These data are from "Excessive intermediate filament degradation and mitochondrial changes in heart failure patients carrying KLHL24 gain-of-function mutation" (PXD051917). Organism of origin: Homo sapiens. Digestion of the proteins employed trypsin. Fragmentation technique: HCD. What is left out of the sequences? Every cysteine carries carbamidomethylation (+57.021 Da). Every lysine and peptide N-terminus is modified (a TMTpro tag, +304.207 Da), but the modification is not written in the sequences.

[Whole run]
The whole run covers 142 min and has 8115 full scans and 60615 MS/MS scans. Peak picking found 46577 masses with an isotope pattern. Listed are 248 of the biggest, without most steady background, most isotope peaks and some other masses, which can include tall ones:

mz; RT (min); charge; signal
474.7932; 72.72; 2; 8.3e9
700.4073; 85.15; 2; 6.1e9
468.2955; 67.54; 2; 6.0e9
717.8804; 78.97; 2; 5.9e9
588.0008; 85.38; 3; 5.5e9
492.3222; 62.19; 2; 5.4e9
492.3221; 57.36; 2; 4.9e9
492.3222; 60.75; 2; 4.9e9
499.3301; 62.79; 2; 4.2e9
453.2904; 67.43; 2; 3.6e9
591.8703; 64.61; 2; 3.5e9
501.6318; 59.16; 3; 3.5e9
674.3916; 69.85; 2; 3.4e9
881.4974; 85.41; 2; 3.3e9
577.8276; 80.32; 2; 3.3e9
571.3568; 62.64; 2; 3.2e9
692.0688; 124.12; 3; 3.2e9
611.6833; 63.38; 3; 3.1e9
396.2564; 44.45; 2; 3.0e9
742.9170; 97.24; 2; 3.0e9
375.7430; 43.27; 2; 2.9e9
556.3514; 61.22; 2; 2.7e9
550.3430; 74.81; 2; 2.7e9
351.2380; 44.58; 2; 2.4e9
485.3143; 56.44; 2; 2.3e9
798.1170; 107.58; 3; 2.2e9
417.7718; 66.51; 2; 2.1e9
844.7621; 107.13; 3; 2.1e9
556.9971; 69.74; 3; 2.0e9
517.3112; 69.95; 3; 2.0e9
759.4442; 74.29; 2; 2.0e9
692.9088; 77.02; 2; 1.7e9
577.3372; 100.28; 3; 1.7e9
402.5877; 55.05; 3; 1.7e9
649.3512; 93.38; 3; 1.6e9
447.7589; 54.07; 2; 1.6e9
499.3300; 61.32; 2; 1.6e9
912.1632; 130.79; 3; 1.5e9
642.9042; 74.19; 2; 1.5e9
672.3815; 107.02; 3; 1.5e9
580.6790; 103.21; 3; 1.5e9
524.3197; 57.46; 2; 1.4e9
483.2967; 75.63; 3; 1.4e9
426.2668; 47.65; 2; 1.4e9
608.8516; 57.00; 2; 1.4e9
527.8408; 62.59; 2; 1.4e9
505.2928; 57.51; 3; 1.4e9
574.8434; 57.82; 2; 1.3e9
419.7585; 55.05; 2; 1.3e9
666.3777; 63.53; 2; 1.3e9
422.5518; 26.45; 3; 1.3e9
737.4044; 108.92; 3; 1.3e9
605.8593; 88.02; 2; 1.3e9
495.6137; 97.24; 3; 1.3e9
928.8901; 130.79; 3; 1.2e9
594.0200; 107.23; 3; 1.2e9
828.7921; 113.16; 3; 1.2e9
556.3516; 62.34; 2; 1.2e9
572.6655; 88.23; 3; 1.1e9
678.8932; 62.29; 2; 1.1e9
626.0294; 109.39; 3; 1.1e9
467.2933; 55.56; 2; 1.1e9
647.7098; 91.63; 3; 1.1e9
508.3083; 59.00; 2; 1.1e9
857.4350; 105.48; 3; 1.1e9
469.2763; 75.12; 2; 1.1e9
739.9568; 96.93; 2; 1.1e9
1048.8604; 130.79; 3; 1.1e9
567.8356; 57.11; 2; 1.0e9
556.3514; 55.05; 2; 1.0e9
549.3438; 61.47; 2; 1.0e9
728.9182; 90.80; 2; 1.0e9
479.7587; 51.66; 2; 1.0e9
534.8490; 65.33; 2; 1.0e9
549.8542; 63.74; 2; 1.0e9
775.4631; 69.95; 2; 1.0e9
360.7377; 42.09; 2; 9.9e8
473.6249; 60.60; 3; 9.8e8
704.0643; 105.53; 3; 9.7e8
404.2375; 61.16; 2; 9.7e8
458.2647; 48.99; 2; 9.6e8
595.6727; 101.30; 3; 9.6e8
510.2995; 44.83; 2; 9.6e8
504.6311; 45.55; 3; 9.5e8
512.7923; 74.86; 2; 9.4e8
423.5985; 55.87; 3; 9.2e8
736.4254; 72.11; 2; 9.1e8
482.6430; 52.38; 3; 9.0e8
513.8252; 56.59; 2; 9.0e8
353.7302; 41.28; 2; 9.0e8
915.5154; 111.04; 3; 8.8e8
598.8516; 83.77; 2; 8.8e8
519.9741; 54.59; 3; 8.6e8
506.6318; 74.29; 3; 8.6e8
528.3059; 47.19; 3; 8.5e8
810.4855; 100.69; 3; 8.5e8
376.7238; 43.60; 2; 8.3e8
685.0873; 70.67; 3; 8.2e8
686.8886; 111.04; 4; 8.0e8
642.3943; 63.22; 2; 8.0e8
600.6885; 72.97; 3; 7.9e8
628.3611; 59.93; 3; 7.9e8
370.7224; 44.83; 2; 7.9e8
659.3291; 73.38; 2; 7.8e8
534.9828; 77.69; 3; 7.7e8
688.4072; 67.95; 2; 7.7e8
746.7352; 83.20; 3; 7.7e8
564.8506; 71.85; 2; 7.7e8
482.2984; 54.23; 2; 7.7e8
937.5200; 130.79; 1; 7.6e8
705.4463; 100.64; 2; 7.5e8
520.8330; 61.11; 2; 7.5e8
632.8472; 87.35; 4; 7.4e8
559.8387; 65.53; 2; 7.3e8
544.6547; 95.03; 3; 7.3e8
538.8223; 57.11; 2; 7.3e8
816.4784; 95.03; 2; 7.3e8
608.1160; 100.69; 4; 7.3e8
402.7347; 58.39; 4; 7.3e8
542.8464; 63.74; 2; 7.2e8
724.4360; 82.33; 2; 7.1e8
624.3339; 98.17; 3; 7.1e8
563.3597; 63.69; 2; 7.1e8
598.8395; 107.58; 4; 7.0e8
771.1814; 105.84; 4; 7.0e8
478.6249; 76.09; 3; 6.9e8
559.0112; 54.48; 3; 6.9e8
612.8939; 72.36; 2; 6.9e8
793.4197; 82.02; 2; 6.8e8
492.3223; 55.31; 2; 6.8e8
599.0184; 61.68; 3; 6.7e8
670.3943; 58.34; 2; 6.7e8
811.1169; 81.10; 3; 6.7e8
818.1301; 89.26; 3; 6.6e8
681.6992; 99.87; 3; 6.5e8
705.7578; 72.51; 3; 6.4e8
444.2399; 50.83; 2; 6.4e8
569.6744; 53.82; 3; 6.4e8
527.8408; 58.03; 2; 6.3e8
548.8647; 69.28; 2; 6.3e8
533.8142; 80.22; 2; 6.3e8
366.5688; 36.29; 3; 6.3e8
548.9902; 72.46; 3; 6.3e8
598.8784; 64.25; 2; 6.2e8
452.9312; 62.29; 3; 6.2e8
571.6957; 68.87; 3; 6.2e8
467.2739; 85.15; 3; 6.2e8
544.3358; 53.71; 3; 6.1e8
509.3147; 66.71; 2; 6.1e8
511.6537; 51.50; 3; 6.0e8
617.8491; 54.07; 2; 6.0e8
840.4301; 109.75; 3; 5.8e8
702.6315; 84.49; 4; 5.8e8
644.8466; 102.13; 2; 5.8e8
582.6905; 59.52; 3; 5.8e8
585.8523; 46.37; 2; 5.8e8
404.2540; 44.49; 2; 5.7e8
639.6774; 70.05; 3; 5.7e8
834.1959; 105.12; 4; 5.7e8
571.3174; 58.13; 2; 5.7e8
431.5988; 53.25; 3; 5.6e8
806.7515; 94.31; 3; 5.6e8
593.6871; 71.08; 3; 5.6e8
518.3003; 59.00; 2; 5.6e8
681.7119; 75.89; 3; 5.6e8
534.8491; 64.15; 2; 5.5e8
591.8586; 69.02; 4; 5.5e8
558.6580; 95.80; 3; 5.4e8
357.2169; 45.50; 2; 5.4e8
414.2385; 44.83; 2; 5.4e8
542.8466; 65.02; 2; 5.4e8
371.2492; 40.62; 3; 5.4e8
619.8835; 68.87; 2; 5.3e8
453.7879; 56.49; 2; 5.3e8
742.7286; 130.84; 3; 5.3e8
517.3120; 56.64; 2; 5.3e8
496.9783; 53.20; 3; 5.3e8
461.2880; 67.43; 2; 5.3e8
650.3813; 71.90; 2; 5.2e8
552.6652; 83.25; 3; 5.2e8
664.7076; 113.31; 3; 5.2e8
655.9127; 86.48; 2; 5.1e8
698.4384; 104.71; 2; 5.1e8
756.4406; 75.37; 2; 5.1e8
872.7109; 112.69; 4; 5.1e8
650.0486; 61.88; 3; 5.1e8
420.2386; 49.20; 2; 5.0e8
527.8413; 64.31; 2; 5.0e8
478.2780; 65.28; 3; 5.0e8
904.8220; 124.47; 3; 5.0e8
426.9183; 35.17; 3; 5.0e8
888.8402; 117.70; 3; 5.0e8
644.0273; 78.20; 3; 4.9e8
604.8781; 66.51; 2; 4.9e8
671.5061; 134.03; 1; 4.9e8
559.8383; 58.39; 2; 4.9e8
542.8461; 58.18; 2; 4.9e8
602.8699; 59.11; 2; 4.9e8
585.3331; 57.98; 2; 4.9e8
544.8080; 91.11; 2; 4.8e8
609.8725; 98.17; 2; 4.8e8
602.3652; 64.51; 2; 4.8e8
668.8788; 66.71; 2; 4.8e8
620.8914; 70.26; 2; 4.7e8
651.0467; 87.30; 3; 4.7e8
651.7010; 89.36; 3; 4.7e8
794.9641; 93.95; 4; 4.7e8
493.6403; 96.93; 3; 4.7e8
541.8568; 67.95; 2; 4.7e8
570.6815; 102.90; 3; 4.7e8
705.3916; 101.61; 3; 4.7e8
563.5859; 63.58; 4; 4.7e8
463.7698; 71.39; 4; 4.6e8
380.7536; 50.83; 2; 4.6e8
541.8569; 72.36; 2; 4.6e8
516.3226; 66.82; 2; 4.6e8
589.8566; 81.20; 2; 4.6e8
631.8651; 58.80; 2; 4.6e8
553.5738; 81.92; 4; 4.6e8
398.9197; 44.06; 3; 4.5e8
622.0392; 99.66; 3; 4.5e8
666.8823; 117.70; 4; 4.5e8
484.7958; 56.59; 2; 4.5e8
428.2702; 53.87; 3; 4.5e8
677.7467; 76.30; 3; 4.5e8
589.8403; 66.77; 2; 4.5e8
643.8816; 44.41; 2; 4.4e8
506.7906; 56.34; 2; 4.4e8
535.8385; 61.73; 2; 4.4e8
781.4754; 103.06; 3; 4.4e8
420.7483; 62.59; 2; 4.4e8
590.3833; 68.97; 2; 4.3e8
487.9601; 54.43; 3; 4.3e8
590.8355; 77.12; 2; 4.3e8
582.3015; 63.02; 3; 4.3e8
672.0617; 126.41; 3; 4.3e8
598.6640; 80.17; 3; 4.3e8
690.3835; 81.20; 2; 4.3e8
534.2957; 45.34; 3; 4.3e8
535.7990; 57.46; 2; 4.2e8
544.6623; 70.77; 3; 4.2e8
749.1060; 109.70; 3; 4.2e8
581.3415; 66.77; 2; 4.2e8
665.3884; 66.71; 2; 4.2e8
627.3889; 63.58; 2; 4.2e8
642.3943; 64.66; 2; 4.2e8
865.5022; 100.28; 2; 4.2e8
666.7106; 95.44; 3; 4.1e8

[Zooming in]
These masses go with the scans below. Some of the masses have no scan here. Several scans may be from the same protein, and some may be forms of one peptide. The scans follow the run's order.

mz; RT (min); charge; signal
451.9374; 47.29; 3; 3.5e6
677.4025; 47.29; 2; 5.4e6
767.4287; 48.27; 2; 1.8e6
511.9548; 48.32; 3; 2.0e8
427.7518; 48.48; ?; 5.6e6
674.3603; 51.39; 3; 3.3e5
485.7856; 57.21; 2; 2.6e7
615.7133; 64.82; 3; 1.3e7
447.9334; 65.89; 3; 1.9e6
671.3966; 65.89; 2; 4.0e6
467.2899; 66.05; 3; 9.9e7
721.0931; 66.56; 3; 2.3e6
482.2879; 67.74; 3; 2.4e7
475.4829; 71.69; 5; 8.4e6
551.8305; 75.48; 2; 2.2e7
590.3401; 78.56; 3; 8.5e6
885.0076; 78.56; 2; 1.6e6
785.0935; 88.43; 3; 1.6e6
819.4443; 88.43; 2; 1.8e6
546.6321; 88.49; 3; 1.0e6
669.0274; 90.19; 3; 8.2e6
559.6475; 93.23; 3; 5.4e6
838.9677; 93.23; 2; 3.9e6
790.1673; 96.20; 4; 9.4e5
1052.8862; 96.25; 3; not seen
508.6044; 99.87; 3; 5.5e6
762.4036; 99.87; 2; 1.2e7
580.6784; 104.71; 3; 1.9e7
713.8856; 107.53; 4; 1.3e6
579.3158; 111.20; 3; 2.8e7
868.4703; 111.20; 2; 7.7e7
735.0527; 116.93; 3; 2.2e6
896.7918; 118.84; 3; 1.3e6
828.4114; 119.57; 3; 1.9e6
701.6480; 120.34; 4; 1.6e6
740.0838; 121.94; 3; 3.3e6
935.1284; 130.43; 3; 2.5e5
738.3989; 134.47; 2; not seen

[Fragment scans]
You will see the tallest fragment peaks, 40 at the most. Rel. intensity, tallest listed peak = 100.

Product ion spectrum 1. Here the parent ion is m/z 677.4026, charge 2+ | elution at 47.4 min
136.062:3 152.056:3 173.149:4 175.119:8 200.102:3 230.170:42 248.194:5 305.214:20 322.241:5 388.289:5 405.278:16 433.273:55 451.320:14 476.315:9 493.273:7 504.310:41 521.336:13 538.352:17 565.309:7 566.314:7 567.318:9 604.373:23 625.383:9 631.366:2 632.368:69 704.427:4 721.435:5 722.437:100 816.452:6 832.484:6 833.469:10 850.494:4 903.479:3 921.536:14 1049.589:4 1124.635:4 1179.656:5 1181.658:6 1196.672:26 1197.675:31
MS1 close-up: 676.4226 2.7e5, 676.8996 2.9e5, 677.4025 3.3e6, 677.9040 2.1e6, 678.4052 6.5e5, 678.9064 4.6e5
Potential peptides: {"QAQPSSK": "99%"}
From: Protein LSM14 homolog B (LSM14B, Q9BX40)
Annotation: int. AQ 200.102; tag ion 305.214; a(1) 405.278; b(1) 433.273; y(1) 451.320; a(2) 476.315; b(2) 504.310; y(2) 538.352; a(3) 604.373; y(3) 625.383; b(3) 632.368; y(4)-H2O 704.427; y(4) 722.437; b(5) 816.452; y(5)-H2O 832.484; y(5)-NH3 833.469; y(5) 850.494; b(6) 903.479; y(6) 921.536

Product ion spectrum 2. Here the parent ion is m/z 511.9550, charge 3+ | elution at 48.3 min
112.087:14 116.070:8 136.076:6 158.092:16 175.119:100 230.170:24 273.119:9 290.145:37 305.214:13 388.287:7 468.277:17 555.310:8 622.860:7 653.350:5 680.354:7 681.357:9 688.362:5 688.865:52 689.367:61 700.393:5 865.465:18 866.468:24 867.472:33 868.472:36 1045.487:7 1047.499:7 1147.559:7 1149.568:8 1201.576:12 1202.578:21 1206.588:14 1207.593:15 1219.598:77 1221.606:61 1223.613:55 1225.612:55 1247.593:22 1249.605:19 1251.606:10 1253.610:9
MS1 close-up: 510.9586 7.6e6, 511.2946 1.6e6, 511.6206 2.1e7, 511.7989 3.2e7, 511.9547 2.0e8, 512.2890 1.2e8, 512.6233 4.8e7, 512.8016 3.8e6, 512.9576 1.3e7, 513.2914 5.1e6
Potential peptides: {"YSQKEDR": "99%"}
From: Tropomyosin alpha-1 chain (TPM1, P09493)
Annotation: immonium R-NH3 112.087; immonium Y 136.076; y(1)-NH3 158.092; y(1) 175.119; y(2)-NH3 273.119; y(2) 290.145; tag ion 305.214; b(1) 468.277; b(2) 555.310; b(5)++ 622.860

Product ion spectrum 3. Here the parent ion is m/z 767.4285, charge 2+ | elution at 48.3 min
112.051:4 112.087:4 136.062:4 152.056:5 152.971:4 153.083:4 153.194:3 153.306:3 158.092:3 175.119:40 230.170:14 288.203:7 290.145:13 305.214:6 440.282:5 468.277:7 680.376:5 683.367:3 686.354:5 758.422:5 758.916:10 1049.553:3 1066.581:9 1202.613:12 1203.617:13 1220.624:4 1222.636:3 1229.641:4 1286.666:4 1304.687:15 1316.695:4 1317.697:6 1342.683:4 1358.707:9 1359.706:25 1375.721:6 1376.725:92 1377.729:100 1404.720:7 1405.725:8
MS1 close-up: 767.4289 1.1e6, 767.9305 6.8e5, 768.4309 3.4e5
The same neutral mass as scan 2, at another charge and at about the same time. The peaks in common include that scan's b(1), y(1) and y(2).
Potential peptides: {"YSQKEDR": "98%"}
From: Tropomyosin alpha-1 chain (TPM1, P09493)
Annotation: immonium R-NH3 112.087; y(1)-NH3 158.092; y(1) 175.119; y(2) 290.145; tag ion 305.214; a(1) 440.282; b(1) 468.277; b(6)++ 680.376; b(3) 683.367; prec-H2O++ 758.422; prec-NH3++ 758.916; y(6)-NH3 1049.553; y(6) 1066.581

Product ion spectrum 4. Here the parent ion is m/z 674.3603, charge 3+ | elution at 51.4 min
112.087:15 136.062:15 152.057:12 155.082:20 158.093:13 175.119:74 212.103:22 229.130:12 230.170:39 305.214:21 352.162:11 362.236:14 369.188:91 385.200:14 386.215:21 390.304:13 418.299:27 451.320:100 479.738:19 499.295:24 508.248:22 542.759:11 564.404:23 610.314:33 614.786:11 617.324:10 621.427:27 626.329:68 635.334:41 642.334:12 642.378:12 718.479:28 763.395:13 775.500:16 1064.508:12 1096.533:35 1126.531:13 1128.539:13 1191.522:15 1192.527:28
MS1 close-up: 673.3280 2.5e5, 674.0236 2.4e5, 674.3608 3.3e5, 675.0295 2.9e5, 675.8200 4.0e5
Potential peptides: {"GHSGGSGGGGSGSGPGIK": "99%"}
From: Fibronectin type III domain-containing protein 3B (FNDC3B, Q53EP0)
Annotation: int. GPG 212.103; tag ion 305.214; b(1) 362.236; b(6)-H2O++ 385.200; y(1) 451.320; b(9)++ 479.738; b(2) 499.295; b(10)++ 508.248; b(11)-H2O++ 542.759; y(2) 564.404; b(13)-H2O++ 614.786; y(3) 621.427; y(4) 718.479; y(5) 775.500

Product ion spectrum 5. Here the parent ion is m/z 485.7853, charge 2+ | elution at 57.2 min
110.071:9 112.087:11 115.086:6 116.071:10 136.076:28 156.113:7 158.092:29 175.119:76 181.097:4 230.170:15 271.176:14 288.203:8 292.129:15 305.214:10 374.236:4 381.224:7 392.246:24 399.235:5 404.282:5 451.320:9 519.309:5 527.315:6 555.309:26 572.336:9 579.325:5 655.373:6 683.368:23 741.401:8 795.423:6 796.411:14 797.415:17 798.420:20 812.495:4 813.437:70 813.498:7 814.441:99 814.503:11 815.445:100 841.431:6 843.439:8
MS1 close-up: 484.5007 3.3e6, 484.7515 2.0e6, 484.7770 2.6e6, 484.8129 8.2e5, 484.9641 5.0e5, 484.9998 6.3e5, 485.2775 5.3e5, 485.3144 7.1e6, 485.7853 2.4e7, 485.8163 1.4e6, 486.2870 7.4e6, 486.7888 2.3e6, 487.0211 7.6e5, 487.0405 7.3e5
Potential peptides: unassigned

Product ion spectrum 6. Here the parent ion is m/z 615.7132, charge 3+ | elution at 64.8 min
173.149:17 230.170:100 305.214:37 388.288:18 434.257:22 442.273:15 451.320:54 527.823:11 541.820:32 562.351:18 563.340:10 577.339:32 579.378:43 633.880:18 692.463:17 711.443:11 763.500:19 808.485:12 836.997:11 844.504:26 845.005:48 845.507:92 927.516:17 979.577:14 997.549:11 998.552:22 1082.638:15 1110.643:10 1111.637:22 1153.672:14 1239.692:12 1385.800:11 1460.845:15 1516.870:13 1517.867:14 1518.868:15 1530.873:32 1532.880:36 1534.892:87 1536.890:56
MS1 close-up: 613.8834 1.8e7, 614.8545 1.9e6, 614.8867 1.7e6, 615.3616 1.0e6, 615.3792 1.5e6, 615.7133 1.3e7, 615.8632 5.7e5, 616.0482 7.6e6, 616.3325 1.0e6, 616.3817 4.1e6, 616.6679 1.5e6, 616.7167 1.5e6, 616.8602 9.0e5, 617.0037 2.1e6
Potential peptides: {"EKSEAIQK": "99%"}
From: SUN domain-containing protein 1 (SUN1, O94901)
Annotation: tag ion 305.214; b(1) 434.257; y(1) 451.320; b(4)++ 541.820; y(2)-NH3 562.351; b(5)++ 577.339; y(2) 579.378; b(6)++ 633.880; y(3) 692.463; y(4) 763.500; y(6) 979.577; b(4) 1082.638; b(5) 1153.672

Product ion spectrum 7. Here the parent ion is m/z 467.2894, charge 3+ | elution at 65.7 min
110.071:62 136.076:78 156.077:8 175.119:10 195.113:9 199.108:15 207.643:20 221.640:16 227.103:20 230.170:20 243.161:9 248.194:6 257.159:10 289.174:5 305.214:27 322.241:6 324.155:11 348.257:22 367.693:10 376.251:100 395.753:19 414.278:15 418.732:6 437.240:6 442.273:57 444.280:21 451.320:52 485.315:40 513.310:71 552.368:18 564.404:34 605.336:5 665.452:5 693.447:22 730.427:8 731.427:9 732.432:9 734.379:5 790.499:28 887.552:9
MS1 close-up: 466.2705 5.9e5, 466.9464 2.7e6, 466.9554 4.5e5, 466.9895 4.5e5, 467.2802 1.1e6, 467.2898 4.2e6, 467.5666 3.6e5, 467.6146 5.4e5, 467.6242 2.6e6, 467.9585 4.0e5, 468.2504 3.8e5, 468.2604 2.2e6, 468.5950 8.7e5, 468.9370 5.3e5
Potential peptides: {"AHPPELK": "99%"}
From: Putative small nuclear ribonucleoprotein G-like protein 15 (SNRPGP15, A8MWD9) (or a close relative)
Annotation: immonium H 110.071; int. PP 195.113; int. PE-CO 199.108; int. PE 227.103; b(2)++ 257.159; tag ion 305.214; int. PPE 324.155; a(1) 348.257; b(1) 376.251; y(4)++ 395.753; b(5)++ 418.732; int. PPEL 437.240; y(5)++ 444.280; y(1) 451.320; a(2) 485.315; b(2) 513.310; y(2) 564.404; y(3) 693.447; y(4) 790.499; y(5) 887.552

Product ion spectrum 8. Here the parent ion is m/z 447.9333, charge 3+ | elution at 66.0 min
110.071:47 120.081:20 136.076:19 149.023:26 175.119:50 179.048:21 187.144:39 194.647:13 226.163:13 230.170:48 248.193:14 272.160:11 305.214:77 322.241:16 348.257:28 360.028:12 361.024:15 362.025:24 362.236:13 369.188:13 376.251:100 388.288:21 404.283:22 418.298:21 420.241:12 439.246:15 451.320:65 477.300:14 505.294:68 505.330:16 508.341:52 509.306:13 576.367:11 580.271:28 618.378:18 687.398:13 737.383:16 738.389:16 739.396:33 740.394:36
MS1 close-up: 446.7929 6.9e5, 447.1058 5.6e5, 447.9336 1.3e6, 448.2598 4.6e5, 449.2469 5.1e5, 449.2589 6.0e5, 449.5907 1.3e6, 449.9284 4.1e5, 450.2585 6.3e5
Potential peptides: {"AELSEGK": "98%"}
From: Tropomyosin alpha-1 chain (TPM1, P09493)
Annotation: y(1)++ 226.163; tag ion 305.214; a(1) 348.257; b(1) 376.251; y(1) 451.320; a(2) 477.300; b(2) 505.294; y(2) 508.341; b(3) 618.378; b(4)-H2O 687.398

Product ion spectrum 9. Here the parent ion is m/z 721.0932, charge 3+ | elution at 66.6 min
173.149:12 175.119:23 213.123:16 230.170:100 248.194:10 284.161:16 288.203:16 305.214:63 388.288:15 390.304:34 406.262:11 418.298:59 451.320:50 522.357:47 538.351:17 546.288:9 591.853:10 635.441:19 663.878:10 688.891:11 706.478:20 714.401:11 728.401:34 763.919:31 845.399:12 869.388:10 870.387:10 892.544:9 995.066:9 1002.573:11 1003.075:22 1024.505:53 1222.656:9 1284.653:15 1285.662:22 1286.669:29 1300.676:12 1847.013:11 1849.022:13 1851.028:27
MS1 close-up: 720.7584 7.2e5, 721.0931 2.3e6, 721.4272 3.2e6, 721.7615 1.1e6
Potential peptides: {"TKTENSGEALAK": "99%"}
From: Thymocyte nuclear protein 1 (THYN1, Q9P016)
Annotation: tag ion 305.214; b(1) 406.262; y(1) 451.320; y(2) 522.357; b(5)++ 591.853; y(3) 635.441; b(7)++ 663.878; y(4) 706.478; b(8)++ 728.401; b(9)++ 763.919; y(6) 892.544; y(9) 1222.656

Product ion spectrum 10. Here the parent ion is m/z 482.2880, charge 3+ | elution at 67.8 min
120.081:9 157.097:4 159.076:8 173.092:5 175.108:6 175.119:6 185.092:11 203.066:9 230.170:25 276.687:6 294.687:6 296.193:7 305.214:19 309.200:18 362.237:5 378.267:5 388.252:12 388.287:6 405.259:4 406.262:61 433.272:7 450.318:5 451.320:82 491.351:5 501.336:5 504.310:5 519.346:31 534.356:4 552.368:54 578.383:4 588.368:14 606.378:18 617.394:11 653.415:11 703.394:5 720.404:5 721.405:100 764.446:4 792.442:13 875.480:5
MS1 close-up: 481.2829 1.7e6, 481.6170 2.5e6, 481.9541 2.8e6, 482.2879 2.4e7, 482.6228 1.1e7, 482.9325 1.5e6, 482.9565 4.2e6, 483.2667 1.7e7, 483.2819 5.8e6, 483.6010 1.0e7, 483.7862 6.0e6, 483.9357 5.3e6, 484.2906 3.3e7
Potential peptides: {"TLSDATTK": "99%"}
From: CYFIP-related Rac1 interactor B (CYRIB, Q9NUQ9)
Annotation: int. AT 173.092; int. SD 203.066; y(2)++ 276.687; tag ion 305.214; a(1) 378.267; b(1) 406.262; y(1) 451.320; a(2) 491.351; b(2)-H2O 501.336; b(2) 519.346; y(2)-H2O 534.356; y(2) 552.368; a(3) 578.383; b(3)-H2O 588.368; b(3) 606.378; y(3) 653.415; b(4)-H2O 703.394; b(4) 721.405; a(5) 764.446; b(5) 792.442; b(6)-H2O 875.480

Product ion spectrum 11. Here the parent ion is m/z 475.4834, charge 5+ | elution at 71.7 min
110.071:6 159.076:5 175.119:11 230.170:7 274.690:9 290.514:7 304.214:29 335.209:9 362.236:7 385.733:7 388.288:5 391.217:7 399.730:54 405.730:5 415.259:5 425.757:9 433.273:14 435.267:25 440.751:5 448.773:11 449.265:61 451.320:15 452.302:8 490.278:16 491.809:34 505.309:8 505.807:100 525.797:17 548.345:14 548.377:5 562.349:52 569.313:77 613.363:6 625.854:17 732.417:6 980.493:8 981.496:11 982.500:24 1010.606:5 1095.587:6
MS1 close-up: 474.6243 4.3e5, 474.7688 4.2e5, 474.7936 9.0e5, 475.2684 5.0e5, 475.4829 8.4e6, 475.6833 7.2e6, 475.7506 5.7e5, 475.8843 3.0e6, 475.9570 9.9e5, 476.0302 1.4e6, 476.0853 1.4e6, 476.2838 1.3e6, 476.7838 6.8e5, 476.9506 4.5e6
Potential peptides: {"ARHEVLLISAEQDKR": "99%"}
From: Vigilin (HDLBP, Q00341)
Annotation: immonium H 110.071; int. SA 159.076; y(1) 175.119; y(2)++ 304.214; b(3)++ 335.209; b(4)-NH3++ 391.217; b(4)++ 399.730; y(4)++ 425.757; b(5)-NH3++ 440.751; b(5)++ 449.265; y(5)++ 490.278; b(6)++ 505.807; y(6)++ 525.797; b(7)++ 562.349; y(7)++ 569.313; y(8)++ 625.854; b(6) 1010.606

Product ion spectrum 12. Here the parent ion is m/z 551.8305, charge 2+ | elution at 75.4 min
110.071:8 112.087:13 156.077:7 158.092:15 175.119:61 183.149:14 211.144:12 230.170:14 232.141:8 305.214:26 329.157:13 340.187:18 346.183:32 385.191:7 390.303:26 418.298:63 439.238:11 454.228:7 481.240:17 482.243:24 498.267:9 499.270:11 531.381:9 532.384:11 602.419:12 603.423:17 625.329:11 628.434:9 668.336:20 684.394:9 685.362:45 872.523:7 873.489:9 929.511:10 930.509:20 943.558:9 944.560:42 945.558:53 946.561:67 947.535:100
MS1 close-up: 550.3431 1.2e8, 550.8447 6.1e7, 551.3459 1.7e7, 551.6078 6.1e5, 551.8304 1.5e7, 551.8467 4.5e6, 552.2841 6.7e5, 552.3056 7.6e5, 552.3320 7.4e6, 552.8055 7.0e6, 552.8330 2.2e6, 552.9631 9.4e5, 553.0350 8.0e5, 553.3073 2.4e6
Potential peptides: {"LPLENGR": "98%"}
From: Glycerol-3-phosphate phosphatase (PGP, A6NDG6)
Annotation: immonium R-NH3 112.087; y(1)-NH3 158.092; y(1) 175.119; y(2) 232.141; tag ion 305.214; y(3)-NH3 329.157; int. PLE 340.187; y(3) 346.183; a(1) 390.303; b(1) 418.298; int. PLEN 454.228; b(3) 628.434; y(6)-NH3 668.336; y(6) 685.362

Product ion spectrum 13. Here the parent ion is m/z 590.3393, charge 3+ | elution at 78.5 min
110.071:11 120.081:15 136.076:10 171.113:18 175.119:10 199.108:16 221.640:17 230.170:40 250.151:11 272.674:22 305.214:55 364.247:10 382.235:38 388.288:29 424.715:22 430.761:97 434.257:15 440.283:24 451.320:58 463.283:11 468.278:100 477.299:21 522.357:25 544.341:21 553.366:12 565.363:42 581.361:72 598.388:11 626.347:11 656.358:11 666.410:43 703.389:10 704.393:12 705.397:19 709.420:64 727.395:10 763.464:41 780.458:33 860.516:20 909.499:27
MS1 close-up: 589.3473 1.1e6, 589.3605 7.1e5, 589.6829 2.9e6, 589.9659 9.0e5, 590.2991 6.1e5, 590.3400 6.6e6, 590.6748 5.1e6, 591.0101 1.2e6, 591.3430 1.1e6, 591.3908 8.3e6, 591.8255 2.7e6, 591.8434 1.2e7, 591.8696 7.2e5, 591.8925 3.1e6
Potential peptides: {"YIQAEPPTNK": "99%"}
From: SWI/SNF complex subunit SMARCC2 (SMARCC2, Q8TAQ2)
Annotation: immonium Y 136.076; int. PT-CO 171.113; int. PT 199.108; tag ion 305.214; y(4)++ 382.235; y(5)++ 430.761; a(1) 440.283; y(1) 451.320; b(1) 468.278; a(2) 553.366; y(2) 565.363; b(2) 581.361; y(3) 666.410; b(3) 709.420; y(4) 763.464; b(4) 780.458; y(5) 860.516; b(5) 909.499

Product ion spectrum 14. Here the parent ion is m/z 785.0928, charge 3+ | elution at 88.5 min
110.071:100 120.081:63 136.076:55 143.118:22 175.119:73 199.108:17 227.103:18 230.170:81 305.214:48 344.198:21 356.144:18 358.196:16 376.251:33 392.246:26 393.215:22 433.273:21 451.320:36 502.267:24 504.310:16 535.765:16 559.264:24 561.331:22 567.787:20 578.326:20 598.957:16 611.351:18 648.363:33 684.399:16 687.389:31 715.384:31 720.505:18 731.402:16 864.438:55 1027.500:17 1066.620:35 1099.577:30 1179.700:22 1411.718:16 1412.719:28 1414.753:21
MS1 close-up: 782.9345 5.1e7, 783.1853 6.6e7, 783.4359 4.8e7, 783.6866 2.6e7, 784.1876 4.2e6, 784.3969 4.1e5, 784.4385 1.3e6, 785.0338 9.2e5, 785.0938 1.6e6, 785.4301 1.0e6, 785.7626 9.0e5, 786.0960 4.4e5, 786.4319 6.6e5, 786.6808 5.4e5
Potential peptides: {"AQGSTDYFLSSGDKIR": "99%"}
From: Phytanoyl-CoA dioxygenase domain-containing protein 1 (PHYHD1, Q5SRE7)
Annotation: immonium F 120.081; immonium Y 136.076; y(1) 175.119; tag ion 305.214; b(1) 376.251; b(2) 504.310; b(3) 561.331; b(4) 648.363; y(3) 720.505; b(5)-H2O 731.402; b(6) 864.438; b(7) 1027.500; y(7) 1066.620; y(8) 1179.700

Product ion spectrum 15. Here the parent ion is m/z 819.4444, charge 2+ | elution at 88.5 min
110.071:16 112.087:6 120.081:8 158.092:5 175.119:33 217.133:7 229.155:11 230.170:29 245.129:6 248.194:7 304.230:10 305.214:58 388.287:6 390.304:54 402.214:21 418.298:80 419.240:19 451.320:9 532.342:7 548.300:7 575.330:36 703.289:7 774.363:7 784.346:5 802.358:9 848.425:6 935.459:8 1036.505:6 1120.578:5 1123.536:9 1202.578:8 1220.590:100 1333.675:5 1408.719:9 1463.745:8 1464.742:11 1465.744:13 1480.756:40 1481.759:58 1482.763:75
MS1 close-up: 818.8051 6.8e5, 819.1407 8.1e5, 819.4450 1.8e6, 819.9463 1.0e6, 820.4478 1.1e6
Potential peptides: {"LPSTSGSEGVPFR": "99%"}
From: Ephrin type-A receptor 2 (EPHA2, P29317)
Annotation: immonium R-NH3 112.087; immonium F 120.081; y(1)-NH3 158.092; y(1) 175.119; int. PF-CO 217.133; int. PF 245.129; tag ion 305.214; a(1) 390.304; y(3)-NH3 402.214; b(1) 418.298; y(3) 419.240; y(5) 575.330; y(8) 848.425; y(9) 935.459; y(10) 1036.505; b(9) 1120.578; y(11) 1123.536; y(12)-H2O 1202.578; y(12) 1220.590

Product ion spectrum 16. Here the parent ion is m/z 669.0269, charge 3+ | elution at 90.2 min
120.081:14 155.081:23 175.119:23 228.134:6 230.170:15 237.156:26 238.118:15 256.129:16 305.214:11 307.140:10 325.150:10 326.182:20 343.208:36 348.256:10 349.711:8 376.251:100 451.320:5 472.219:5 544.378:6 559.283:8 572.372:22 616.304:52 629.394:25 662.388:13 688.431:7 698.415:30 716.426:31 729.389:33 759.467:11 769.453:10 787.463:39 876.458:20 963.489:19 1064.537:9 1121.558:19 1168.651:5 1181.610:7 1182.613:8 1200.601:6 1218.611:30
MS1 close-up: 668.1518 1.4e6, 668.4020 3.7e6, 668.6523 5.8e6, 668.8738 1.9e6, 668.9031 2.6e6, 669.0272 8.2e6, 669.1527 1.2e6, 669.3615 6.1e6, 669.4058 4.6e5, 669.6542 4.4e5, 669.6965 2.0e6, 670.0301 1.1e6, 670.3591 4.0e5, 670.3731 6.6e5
Potential peptides: {"APVGSAPGTSFLGSEPAR": "99%"}
From: Phytanoyl-CoA dioxygenase domain-containing protein 1 (PHYHD1, Q5SRE7)
Annotation: immonium F 120.081; int. PG 155.081; y(1) 175.119; int. SAP-H2O 238.118; int. SAP 256.129; tag ion 305.214; y(3)-NH3 326.182; y(3) 343.208; a(1) 348.256; b(1) 376.251; a(3) 544.378; y(5) 559.283; b(3) 572.372; y(6) 616.304; b(4) 629.394; a(5) 688.431; b(5)-H2O 698.415; b(5) 716.426; y(7) 729.389; a(6) 759.467; b(6)-H2O 769.453; b(6) 787.463; y(8) 876.458; y(9) 963.489; y(10) 1064.537; y(11) 1121.558; y(12)-H2O 1200.601; y(12) 1218.611

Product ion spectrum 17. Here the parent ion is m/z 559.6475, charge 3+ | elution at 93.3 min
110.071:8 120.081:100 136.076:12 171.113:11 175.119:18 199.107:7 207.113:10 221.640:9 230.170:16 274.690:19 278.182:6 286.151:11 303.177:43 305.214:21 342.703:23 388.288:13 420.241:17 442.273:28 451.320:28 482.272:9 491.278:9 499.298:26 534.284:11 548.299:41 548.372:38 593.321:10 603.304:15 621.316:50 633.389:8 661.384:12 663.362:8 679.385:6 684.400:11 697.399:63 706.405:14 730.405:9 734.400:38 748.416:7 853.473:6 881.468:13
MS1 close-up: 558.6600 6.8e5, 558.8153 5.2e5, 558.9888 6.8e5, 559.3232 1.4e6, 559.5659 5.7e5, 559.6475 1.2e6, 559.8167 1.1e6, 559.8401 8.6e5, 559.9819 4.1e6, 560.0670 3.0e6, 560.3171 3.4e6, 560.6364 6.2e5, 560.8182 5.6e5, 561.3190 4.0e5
Potential peptides: {"DNSLFVPTPVQR": "99%"}
From: Phytanoyl-CoA dioxygenase domain-containing protein 1 (PHYHD1, Q5SRE7)
Annotation: immonium F 120.081; int. PT-CO 171.113; y(1) 175.119; int. PT 199.107; y(2)-NH3 286.151; y(2) 303.177; tag ion 305.214; b(1) 420.241; y(4)-NH3 482.272; y(4) 499.298; b(2) 534.284; a(3) 593.321; b(3)-H2O 603.304; b(3) 621.316; y(6)-H2O 679.385; y(6) 697.399; a(4) 706.405; b(4) 734.400; a(5) 853.473; b(5) 881.468

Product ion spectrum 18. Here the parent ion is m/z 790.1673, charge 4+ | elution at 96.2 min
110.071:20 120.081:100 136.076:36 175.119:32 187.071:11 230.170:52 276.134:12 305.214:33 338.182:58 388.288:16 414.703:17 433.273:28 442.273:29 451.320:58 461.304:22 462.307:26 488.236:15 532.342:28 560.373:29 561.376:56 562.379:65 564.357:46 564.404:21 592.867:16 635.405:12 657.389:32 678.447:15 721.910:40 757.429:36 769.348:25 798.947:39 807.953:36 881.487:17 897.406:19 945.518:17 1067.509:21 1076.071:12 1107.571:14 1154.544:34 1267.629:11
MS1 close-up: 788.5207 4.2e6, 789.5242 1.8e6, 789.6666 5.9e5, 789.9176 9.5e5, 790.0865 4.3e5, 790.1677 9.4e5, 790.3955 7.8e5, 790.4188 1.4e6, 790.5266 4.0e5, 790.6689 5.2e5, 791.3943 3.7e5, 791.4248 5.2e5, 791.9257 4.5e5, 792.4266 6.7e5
Potential peptides: {"QVYKGEEATFQISGLQTNTDYR isolated at M+1": "99%"}
From: Fibronectin type III domain-containing protein 3B (FNDC3B, Q53EP0)
Annotation: immonium F 120.081; immonium Y 136.076; y(1) 175.119; int. GE 187.071; int. FQ 276.134; tag ion 305.214; y(2) 338.182; b(1) 433.273; b(2) 532.342; b(4)++ 564.357; b(5)++ 592.867; b(6)++ 657.389; b(7)++ 721.910; b(8)++ 757.429; y(6) 769.348; b(9)-H2O++ 798.947; b(9)++ 807.953; b(10)++ 881.487; y(7) 897.406; b(11)++ 945.518; y(9) 1067.509; y(10) 1154.544; y(11) 1267.629

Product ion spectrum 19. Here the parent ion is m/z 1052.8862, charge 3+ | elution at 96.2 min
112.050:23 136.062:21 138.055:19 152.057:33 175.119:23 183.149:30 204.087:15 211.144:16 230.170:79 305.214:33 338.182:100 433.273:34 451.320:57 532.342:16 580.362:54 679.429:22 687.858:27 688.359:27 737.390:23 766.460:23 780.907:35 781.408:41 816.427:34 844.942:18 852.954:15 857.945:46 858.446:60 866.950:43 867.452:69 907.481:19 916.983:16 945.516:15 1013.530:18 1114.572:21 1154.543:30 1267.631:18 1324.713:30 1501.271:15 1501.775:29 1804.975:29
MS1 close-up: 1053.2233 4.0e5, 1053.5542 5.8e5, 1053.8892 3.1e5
Potential peptides: {"QVYKGEEATFQISGLQTNTDYR": "90%"}
From: Fibronectin type III domain-containing protein 3B (FNDC3B, Q53EP0)
Annotation: y(1) 175.119; tag ion 305.214; y(2) 338.182; b(1) 433.273; b(2) 532.342; b(11)++ 945.516; y(10) 1154.543; y(11) 1267.631
Likely also present: ETSRPNWAQVSATVPITSCSVEK (3+, m/z 1052.56): y(1) 451.320; y(2) 580.362; y(3) 679.429; y(4) 766.460; y(6) 1013.530; y(7) 1114.572; y(9) 1324.713

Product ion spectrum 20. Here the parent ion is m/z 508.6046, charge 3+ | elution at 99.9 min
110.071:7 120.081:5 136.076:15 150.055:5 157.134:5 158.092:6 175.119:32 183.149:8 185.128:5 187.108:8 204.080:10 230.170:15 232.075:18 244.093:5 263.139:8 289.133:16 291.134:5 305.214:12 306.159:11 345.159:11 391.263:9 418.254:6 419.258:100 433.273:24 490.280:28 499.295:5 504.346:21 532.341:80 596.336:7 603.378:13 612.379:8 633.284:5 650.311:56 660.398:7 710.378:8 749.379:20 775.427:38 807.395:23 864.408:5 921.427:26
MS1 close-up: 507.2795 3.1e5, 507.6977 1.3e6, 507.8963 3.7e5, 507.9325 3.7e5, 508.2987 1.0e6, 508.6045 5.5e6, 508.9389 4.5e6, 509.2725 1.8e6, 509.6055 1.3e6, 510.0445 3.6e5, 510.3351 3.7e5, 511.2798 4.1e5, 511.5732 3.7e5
Potential peptides: {"NLAGDVCAIMR": "99%"}
From: SWI/SNF complex subunit SMARCC2 (SMARCC2, Q8TAQ2)
Annotation: int. LA-CO 157.134; y(1)-NH3 158.092; y(1) 175.119; int. LA 185.128; int. CA-CO 204.080; int. CA 232.075; int. AGD 244.093; y(2)-NH3 289.133; tag ion 305.214; y(2) 306.159; int. CAI 345.159; a(1) 391.263; b(1) 419.258; y(4) 490.280; a(2) 504.346; b(2) 532.341; b(3) 603.378; y(5)-NH3 633.284; y(5) 650.311; b(4) 660.398; y(6) 749.379; b(5) 775.427; y(7) 864.408; y(8) 921.427

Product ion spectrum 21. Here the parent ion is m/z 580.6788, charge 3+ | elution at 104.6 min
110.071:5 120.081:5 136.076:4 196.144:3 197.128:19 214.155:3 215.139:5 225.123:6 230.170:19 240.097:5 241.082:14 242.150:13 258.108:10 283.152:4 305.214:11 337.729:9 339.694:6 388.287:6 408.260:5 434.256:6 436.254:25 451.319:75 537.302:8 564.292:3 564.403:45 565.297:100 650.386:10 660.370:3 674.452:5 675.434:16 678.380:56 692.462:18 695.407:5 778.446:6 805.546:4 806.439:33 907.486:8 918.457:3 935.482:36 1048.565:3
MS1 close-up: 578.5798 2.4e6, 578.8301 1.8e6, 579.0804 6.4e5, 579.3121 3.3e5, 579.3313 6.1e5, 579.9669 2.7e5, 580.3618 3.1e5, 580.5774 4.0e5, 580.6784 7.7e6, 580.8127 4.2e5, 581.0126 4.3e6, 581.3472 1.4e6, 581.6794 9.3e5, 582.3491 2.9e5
Potential peptides: {"MELQEIQLK": "50%", "MEIQEIQLK": "50%"}
The sequence fits with Ile and with Leu.
From: Tropomyosin alpha-1 chain (TPM1, P09493) (or a close relative)
Annotation, taking the likeliest candidate: int. LQ-CO 214.155; int. QE-H2O 240.097; int. LQ 242.150; int. QE 258.108; tag ion 305.214; a(1) 408.260; b(1) 436.254; y(1) 451.319; a(2) 537.302; y(2) 564.403; b(2) 565.297; a(3) 650.386; b(3)-H2O 660.370; y(3)-H2O 674.452; y(3)-NH3 675.434; b(3) 678.380; y(3) 692.462; a(4) 778.446; y(4) 805.546; b(4) 806.439; a(5) 907.486; b(5)-NH3 918.457; b(5) 935.482; b(6) 1048.565

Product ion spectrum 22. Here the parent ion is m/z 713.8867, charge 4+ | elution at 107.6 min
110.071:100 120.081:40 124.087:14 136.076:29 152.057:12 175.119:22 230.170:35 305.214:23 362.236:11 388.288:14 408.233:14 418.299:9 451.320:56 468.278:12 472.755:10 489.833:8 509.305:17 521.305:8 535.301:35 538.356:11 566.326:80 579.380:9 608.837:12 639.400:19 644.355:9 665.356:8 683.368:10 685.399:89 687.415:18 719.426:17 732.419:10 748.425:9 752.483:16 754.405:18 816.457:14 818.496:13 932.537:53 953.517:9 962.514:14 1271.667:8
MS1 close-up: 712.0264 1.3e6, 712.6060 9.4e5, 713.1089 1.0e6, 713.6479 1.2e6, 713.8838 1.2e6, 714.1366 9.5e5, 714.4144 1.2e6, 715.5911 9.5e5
Potential peptides: {"LKQMQEEFQEHEAQLLSR": "90%"}
From: Mitochondrial ubiquitin ligase activator of NFKB 1 (MUL1, Q969V5)
Annotation: immonium H 110.071; immonium F 120.081; y(1) 175.119; tag ion 305.214; b(1) 418.299; b(3)++ 489.833; y(6) 687.415; b(7)++ 748.425; y(7) 816.457; y(8) 953.517

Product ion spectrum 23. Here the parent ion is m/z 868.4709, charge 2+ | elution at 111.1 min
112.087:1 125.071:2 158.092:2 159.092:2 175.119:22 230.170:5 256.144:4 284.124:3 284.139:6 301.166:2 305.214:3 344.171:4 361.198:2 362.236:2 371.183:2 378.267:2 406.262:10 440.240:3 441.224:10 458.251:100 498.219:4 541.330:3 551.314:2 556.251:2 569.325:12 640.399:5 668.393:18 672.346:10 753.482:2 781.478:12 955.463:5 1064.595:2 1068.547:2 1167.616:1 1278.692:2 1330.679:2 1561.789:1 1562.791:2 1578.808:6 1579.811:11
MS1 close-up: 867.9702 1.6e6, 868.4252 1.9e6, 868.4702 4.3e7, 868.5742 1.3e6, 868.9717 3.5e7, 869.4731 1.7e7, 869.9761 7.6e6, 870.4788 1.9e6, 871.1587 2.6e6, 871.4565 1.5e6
Potential peptides: {"TYVLPADVDPWR": "99%"}
From: Heat shock protein beta-2 (HSPB2, Q16082)
Annotation: immonium R-NH3 112.087; y(1)-NH3 158.092; immonium W 159.092; y(1) 175.119; int. PW-CO 256.144; int. PAD 284.124; int. PW 284.139; tag ion 305.214; y(2)-NH3 344.171; y(2) 361.198; a(1) 378.267; b(1) 406.262; y(3)-H2O 440.240; y(3)-NH3 441.224; y(3) 458.251; int. PADVD 498.219; a(2) 541.330; b(2)-H2O 551.314; y(4)-NH3 556.251; b(2) 569.325; a(3) 640.399; b(3) 668.393; y(5) 672.346; a(4) 753.482; b(4) 781.478; y(8) 955.463; b(7) 1064.595; y(9) 1068.547; y(10) 1167.616; b(9) 1278.692; y(11) 1330.679

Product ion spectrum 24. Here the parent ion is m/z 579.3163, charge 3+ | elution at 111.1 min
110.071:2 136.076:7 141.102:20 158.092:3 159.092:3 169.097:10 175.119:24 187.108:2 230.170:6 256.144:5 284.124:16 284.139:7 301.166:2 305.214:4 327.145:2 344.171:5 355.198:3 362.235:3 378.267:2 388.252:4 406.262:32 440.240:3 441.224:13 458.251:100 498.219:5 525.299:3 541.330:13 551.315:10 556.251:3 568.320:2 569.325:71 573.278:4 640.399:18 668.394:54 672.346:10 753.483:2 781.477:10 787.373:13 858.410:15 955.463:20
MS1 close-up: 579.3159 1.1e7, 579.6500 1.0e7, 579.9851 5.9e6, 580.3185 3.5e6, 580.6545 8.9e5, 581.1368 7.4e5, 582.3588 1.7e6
The same neutral mass as scan 23, in a different charge state and at about the same time. Shared peaks include scan 23's b(1), b(2), b(3), b(4), y(1), y(3), y(5) and y(8).
Potential peptides: {"TYVLPADVDPWR": "99%"}
From: Heat shock protein beta-2 (HSPB2, Q16082)
Annotation: immonium Y 136.076; int. PA-CO 141.102; y(1)-NH3 158.092; immonium W 159.092; int. PA 169.097; y(1) 175.119; int. PW-CO 256.144; int. PAD 284.124; int. PW 284.139; tag ion 305.214; y(2)-NH3 344.171; a(1) 378.267; b(1) 406.262; y(3)-H2O 440.240; y(3)-NH3 441.224; y(3) 458.251; int. PADVD 498.219; a(2) 541.330; b(2)-H2O 551.315; y(4)-NH3 556.251; b(2) 569.325; y(4) 573.278; a(3) 640.399; b(3) 668.394; y(5) 672.346; a(4) 753.483; b(4) 781.477; y(6) 787.373; y(7) 858.410; y(8) 955.463

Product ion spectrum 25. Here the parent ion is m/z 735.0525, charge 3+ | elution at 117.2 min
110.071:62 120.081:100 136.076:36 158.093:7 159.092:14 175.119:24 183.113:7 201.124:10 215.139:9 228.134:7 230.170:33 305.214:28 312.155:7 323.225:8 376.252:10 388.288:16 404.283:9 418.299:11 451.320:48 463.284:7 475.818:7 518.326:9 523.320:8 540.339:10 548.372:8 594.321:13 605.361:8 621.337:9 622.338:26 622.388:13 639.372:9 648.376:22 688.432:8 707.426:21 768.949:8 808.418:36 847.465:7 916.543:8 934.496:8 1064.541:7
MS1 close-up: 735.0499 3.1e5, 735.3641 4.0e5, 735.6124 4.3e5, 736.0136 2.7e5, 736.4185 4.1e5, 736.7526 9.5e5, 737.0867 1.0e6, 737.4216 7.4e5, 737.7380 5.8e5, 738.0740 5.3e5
Potential peptides: {"TGMVDFALESGGGSILSTR isolated at M+1": "90%"}
From: SUN domain-containing protein 1 (SUN1, O94901)
Annotation: immonium F 120.081; y(1)-NH3 158.093; y(1) 175.119; tag ion 305.214; b(2) 463.284; b(3) 594.321; b(5) 808.418; y(9) 847.465; y(10) 934.496

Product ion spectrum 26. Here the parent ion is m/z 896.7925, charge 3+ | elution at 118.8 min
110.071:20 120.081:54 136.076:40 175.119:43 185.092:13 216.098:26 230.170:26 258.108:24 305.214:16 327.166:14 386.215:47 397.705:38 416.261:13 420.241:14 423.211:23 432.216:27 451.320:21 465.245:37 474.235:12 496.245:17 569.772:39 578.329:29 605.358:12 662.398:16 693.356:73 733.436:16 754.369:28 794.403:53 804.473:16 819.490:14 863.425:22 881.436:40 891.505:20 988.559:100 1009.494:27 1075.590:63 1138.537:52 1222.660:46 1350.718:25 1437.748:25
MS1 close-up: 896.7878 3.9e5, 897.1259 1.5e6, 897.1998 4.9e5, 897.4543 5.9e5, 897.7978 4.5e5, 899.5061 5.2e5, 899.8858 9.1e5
Potential peptides: {"CLDTSQELSGAFSPSAAFVLQR": "99%"}
From: Fibronectin type III domain-containing protein 3B (FNDC3B, Q53EP0)
Annotation: immonium F 120.081; y(1) 175.119; int. SP 185.092; int. SQ 216.098; int. QE 258.108; tag ion 305.214; int. PSAA 327.166; y(3) 416.261; b(1) 465.245; int. PSAAF 474.235; b(2) 578.329; y(5) 662.398; b(3) 693.356; y(6) 733.436; b(4) 794.403; y(7) 804.473; b(5)-H2O 863.425; b(5) 881.436; y(8) 891.505; y(9) 988.559; b(6) 1009.494; y(10) 1075.590; b(7) 1138.537; y(11) 1222.660; y(13) 1350.718; y(14) 1437.748

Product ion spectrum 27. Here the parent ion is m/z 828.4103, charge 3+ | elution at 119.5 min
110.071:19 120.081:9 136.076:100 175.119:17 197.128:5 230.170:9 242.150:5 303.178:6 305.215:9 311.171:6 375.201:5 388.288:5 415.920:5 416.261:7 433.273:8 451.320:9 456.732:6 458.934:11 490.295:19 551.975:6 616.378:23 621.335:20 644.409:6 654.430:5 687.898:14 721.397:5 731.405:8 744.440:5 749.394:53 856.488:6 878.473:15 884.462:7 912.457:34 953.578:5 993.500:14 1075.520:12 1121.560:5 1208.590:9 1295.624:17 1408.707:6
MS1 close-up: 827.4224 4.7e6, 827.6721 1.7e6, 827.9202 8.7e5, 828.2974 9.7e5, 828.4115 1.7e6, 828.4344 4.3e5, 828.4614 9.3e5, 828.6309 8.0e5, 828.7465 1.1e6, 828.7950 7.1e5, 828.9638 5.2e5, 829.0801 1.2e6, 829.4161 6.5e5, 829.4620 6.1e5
Potential peptides: {"QGMQYYLSSQDFDSLLQR": "99%"}
From: Mitochondrial ubiquitin ligase activator of NFKB 1 (MUL1, Q969V5)
Annotation: immonium F 120.081; immonium Y 136.076; y(1) 175.119; int. LQ 242.150; y(2) 303.178; tag ion 305.215; y(3) 416.261; b(1) 433.273; b(2) 490.295; y(5) 616.378; b(3) 621.335; a(4) 721.397; y(6) 731.405; b(4) 749.394; y(7) 878.473; a(5) 884.462; b(5) 912.457; y(8) 993.500; b(6) 1075.520; y(9) 1121.560; y(10) 1208.590; y(11) 1295.624; y(12) 1408.707

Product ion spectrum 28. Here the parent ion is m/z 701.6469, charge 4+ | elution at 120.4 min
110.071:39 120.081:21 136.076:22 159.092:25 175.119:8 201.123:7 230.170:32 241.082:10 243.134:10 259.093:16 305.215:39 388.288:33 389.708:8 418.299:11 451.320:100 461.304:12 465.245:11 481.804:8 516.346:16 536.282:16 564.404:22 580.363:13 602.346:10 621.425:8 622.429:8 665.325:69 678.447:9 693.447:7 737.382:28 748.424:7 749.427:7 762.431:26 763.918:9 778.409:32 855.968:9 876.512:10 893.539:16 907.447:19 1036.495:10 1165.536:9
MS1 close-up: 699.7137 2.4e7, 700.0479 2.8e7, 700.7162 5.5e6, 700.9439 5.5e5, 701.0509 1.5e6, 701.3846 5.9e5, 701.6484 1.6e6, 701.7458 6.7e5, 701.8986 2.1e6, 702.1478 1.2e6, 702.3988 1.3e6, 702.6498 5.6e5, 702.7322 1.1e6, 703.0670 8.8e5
Potential peptides: {"CAELEEELKTVTNNLK": "99%"}
From: Tropomyosin alpha-1 chain (TPM1, P09493)
Annotation: int. TV 201.123; int. EE-H2O 241.082; int. EL 243.134; int. EE 259.093; tag ion 305.215; y(1) 451.320; b(1) 465.245; b(2) 536.282; y(2) 564.404; b(3) 665.325; y(3) 678.447; b(4) 778.409; b(9)++ 855.968; y(5)-NH3 876.512; y(5) 893.539; b(5) 907.447; b(6) 1036.495; b(7) 1165.536

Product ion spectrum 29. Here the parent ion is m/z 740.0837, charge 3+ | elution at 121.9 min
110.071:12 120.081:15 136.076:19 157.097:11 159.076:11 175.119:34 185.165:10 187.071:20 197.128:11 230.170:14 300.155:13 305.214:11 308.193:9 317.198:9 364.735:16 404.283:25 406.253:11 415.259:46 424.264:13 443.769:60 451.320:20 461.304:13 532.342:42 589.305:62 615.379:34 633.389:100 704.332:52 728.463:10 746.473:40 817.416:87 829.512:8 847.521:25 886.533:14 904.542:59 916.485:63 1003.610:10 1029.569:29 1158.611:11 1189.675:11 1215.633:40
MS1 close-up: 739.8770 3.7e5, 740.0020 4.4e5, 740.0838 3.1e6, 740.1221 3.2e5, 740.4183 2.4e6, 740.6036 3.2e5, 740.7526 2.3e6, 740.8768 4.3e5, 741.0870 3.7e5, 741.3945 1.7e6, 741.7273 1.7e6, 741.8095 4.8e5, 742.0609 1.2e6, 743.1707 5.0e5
Potential peptides: {"VGATLTGVGELVLDNNSVR": "99%"}
From: Mitochondrial ubiquitin ligase activator of NFKB 1 (MUL1, Q969V5)
Annotation: int. GV 157.097; int. TG 159.076; y(1) 175.119; int. GE 187.071; int. GEL 300.155; tag ion 305.214; b(1) 404.283; b(2) 461.304; b(3) 532.342; y(5) 589.305; b(4)-H2O 615.379; b(4) 633.389; y(6) 704.332; b(5)-H2O 728.463; b(5) 746.473; y(7) 817.416; b(6)-H2O 829.512; b(6) 847.521; b(7)-H2O 886.533; b(7) 904.542; y(8) 916.485; b(8) 1003.610; y(9) 1029.569; y(10) 1158.611; b(10) 1189.675; y(11) 1215.633

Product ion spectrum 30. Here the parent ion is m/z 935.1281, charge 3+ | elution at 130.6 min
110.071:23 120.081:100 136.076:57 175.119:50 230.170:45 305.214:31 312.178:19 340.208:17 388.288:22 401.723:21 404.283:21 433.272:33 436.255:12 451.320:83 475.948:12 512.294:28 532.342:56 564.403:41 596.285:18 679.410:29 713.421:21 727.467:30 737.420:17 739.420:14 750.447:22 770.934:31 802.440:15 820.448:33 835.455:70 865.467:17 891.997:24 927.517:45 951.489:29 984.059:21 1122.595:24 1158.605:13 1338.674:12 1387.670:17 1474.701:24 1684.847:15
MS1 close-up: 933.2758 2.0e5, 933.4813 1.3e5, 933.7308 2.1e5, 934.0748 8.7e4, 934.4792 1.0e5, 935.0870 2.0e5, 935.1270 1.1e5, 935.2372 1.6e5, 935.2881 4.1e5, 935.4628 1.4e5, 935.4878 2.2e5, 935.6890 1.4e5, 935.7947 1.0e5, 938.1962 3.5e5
Potential peptides: {"MCINSVGNGDIDTPFEVSQFLR": "60%"}
From: Translin-associated protein X (TSNAX, Q99598), if the peptide is right
Annotation: immonium F 120.081; y(1) 175.119; tag ion 305.214; b(1) 436.255; b(2) 596.285; y(9) 1122.595; y(11) 1338.674

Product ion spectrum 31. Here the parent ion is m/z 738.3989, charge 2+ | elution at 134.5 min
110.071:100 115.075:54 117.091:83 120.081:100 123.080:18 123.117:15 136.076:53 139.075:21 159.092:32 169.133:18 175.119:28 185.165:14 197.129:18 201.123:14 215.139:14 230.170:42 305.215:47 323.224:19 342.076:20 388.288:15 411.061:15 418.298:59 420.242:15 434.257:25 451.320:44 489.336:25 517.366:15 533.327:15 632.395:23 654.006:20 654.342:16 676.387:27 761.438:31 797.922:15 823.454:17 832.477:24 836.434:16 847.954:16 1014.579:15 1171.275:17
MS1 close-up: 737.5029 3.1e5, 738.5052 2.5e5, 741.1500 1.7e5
Potential peptides: unassigned

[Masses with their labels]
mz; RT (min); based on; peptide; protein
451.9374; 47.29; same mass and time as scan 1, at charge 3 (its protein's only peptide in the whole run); QAQPSSK; LSM14B (rests on one peptide)
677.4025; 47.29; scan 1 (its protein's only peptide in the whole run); QAQPSSK; LSM14B (rests on one peptide)
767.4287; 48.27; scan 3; YSQKEDR; TPM1
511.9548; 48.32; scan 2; YSQKEDR; TPM1
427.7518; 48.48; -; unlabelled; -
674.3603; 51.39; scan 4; GHSGGSGGGGSGSGPGIK; FNDC3B
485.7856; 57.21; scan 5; unlabelled; -
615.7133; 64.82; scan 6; EKSEAIQK; SUN1
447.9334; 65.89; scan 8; AELSEGK; TPM1
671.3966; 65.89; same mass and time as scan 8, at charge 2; AELSEGK; TPM1
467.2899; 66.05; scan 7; AHPPELK; SNRPGP15 (or a close relative)
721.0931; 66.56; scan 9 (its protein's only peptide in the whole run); TKTENSGEALAK; THYN1 (rests on one peptide)
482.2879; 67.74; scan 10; TLSDATTK; CYRIB
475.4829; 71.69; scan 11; ARHEVLLISAEQDKR; HDLBP
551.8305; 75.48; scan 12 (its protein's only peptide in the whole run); LPLENGR; PGP (rests on one peptide)
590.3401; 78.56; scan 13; YIQAEPPTNK; SMARCC2
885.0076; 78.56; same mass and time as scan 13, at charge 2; YIQAEPPTNK; SMARCC2
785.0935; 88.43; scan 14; AQGSTDYFLSSGDKIR; PHYHD1
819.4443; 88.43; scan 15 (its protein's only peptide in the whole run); LPSTSGSEGVPFR; EPHA2 (rests on one peptide)
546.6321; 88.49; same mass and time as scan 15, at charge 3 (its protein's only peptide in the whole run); LPSTSGSEGVPFR; EPHA2 (rests on one peptide)
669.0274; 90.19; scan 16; APVGSAPGTSFLGSEPAR; PHYHD1
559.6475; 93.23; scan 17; DNSLFVPTPVQR; PHYHD1
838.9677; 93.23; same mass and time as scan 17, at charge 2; DNSLFVPTPVQR; PHYHD1
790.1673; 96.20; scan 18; QVYKGEEATFQISGLQTNTDYR isolated at M+1; FNDC3B
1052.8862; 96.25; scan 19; QVYKGEEATFQISGLQTNTDYR; FNDC3B
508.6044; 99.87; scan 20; NLAGDVCAIMR; SMARCC2
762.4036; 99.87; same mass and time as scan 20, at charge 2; NLAGDVCAIMR; SMARCC2
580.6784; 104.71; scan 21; MELQEIQLK (I or L uncertain); TPM1 (or a close relative)
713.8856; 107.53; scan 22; LKQMQEEFQEHEAQLLSR; MUL1
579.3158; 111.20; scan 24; TYVLPADVDPWR; HSPB2
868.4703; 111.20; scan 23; TYVLPADVDPWR; HSPB2
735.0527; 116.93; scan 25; TGMVDFALESGGGSILSTR isolated at M+1; SUN1
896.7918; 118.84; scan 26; CLDTSQELSGAFSPSAAFVLQR; FNDC3B
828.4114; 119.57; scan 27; QGMQYYLSSQDFDSLLQR; MUL1
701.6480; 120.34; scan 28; CAELEEELKTVTNNLK; TPM1
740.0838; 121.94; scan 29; VGATLTGVGELVLDNNSVR; MUL1
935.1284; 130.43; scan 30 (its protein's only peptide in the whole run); MCINSVGNGDIDTPFEVSQFLR (uncertain); TSNAX, if the peptide is right (rests on one peptide)
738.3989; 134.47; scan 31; unlabelled; -

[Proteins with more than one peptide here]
- Scans 2, 3, 8, 21 and 28: 4 peptides of Tropomyosin alpha-1 chain (TPM1, P09493). These scans cover residues 141-149, 183-205 and 214-220 of its 284 residues. 1 of the peptides could also come from a close relative.
- Scans 4, 18, 19 and 26: 3 peptides of Fibronectin type III domain-containing protein 3B (FNDC3B, Q53EP0). These scans cover residues 228-245, 1101-1122 and 1131-1152 of its 1204 residues.
- Scans 6 and 25: 2 peptides of SUN domain-containing protein 1 (SUN1, O94901). These scans cover residues 447-454 and 611-629 of its 785 residues.
- Scans 13 and 20: 2 peptides of SWI/SNF complex subunit SMARCC2 (SMARCC2, Q8TAQ2). These scans cover residues 38-47 and 489-499 of its 1214 residues.
- Scans 14, 16 and 17: 3 peptides of Phytanoyl-CoA dioxygenase domain-containing protein 1 (PHYHD1, Q5SRE7). These scans cover residues 63-78 and 205-234 of its 291 residues.
- Scans 22, 27 and 29: 3 peptides of Mitochondrial ubiquitin ligase activator of NFKB 1 (MUL1, Q969V5). These scans cover residues 191-209, 215-232 and 272-289 of its 352 residues.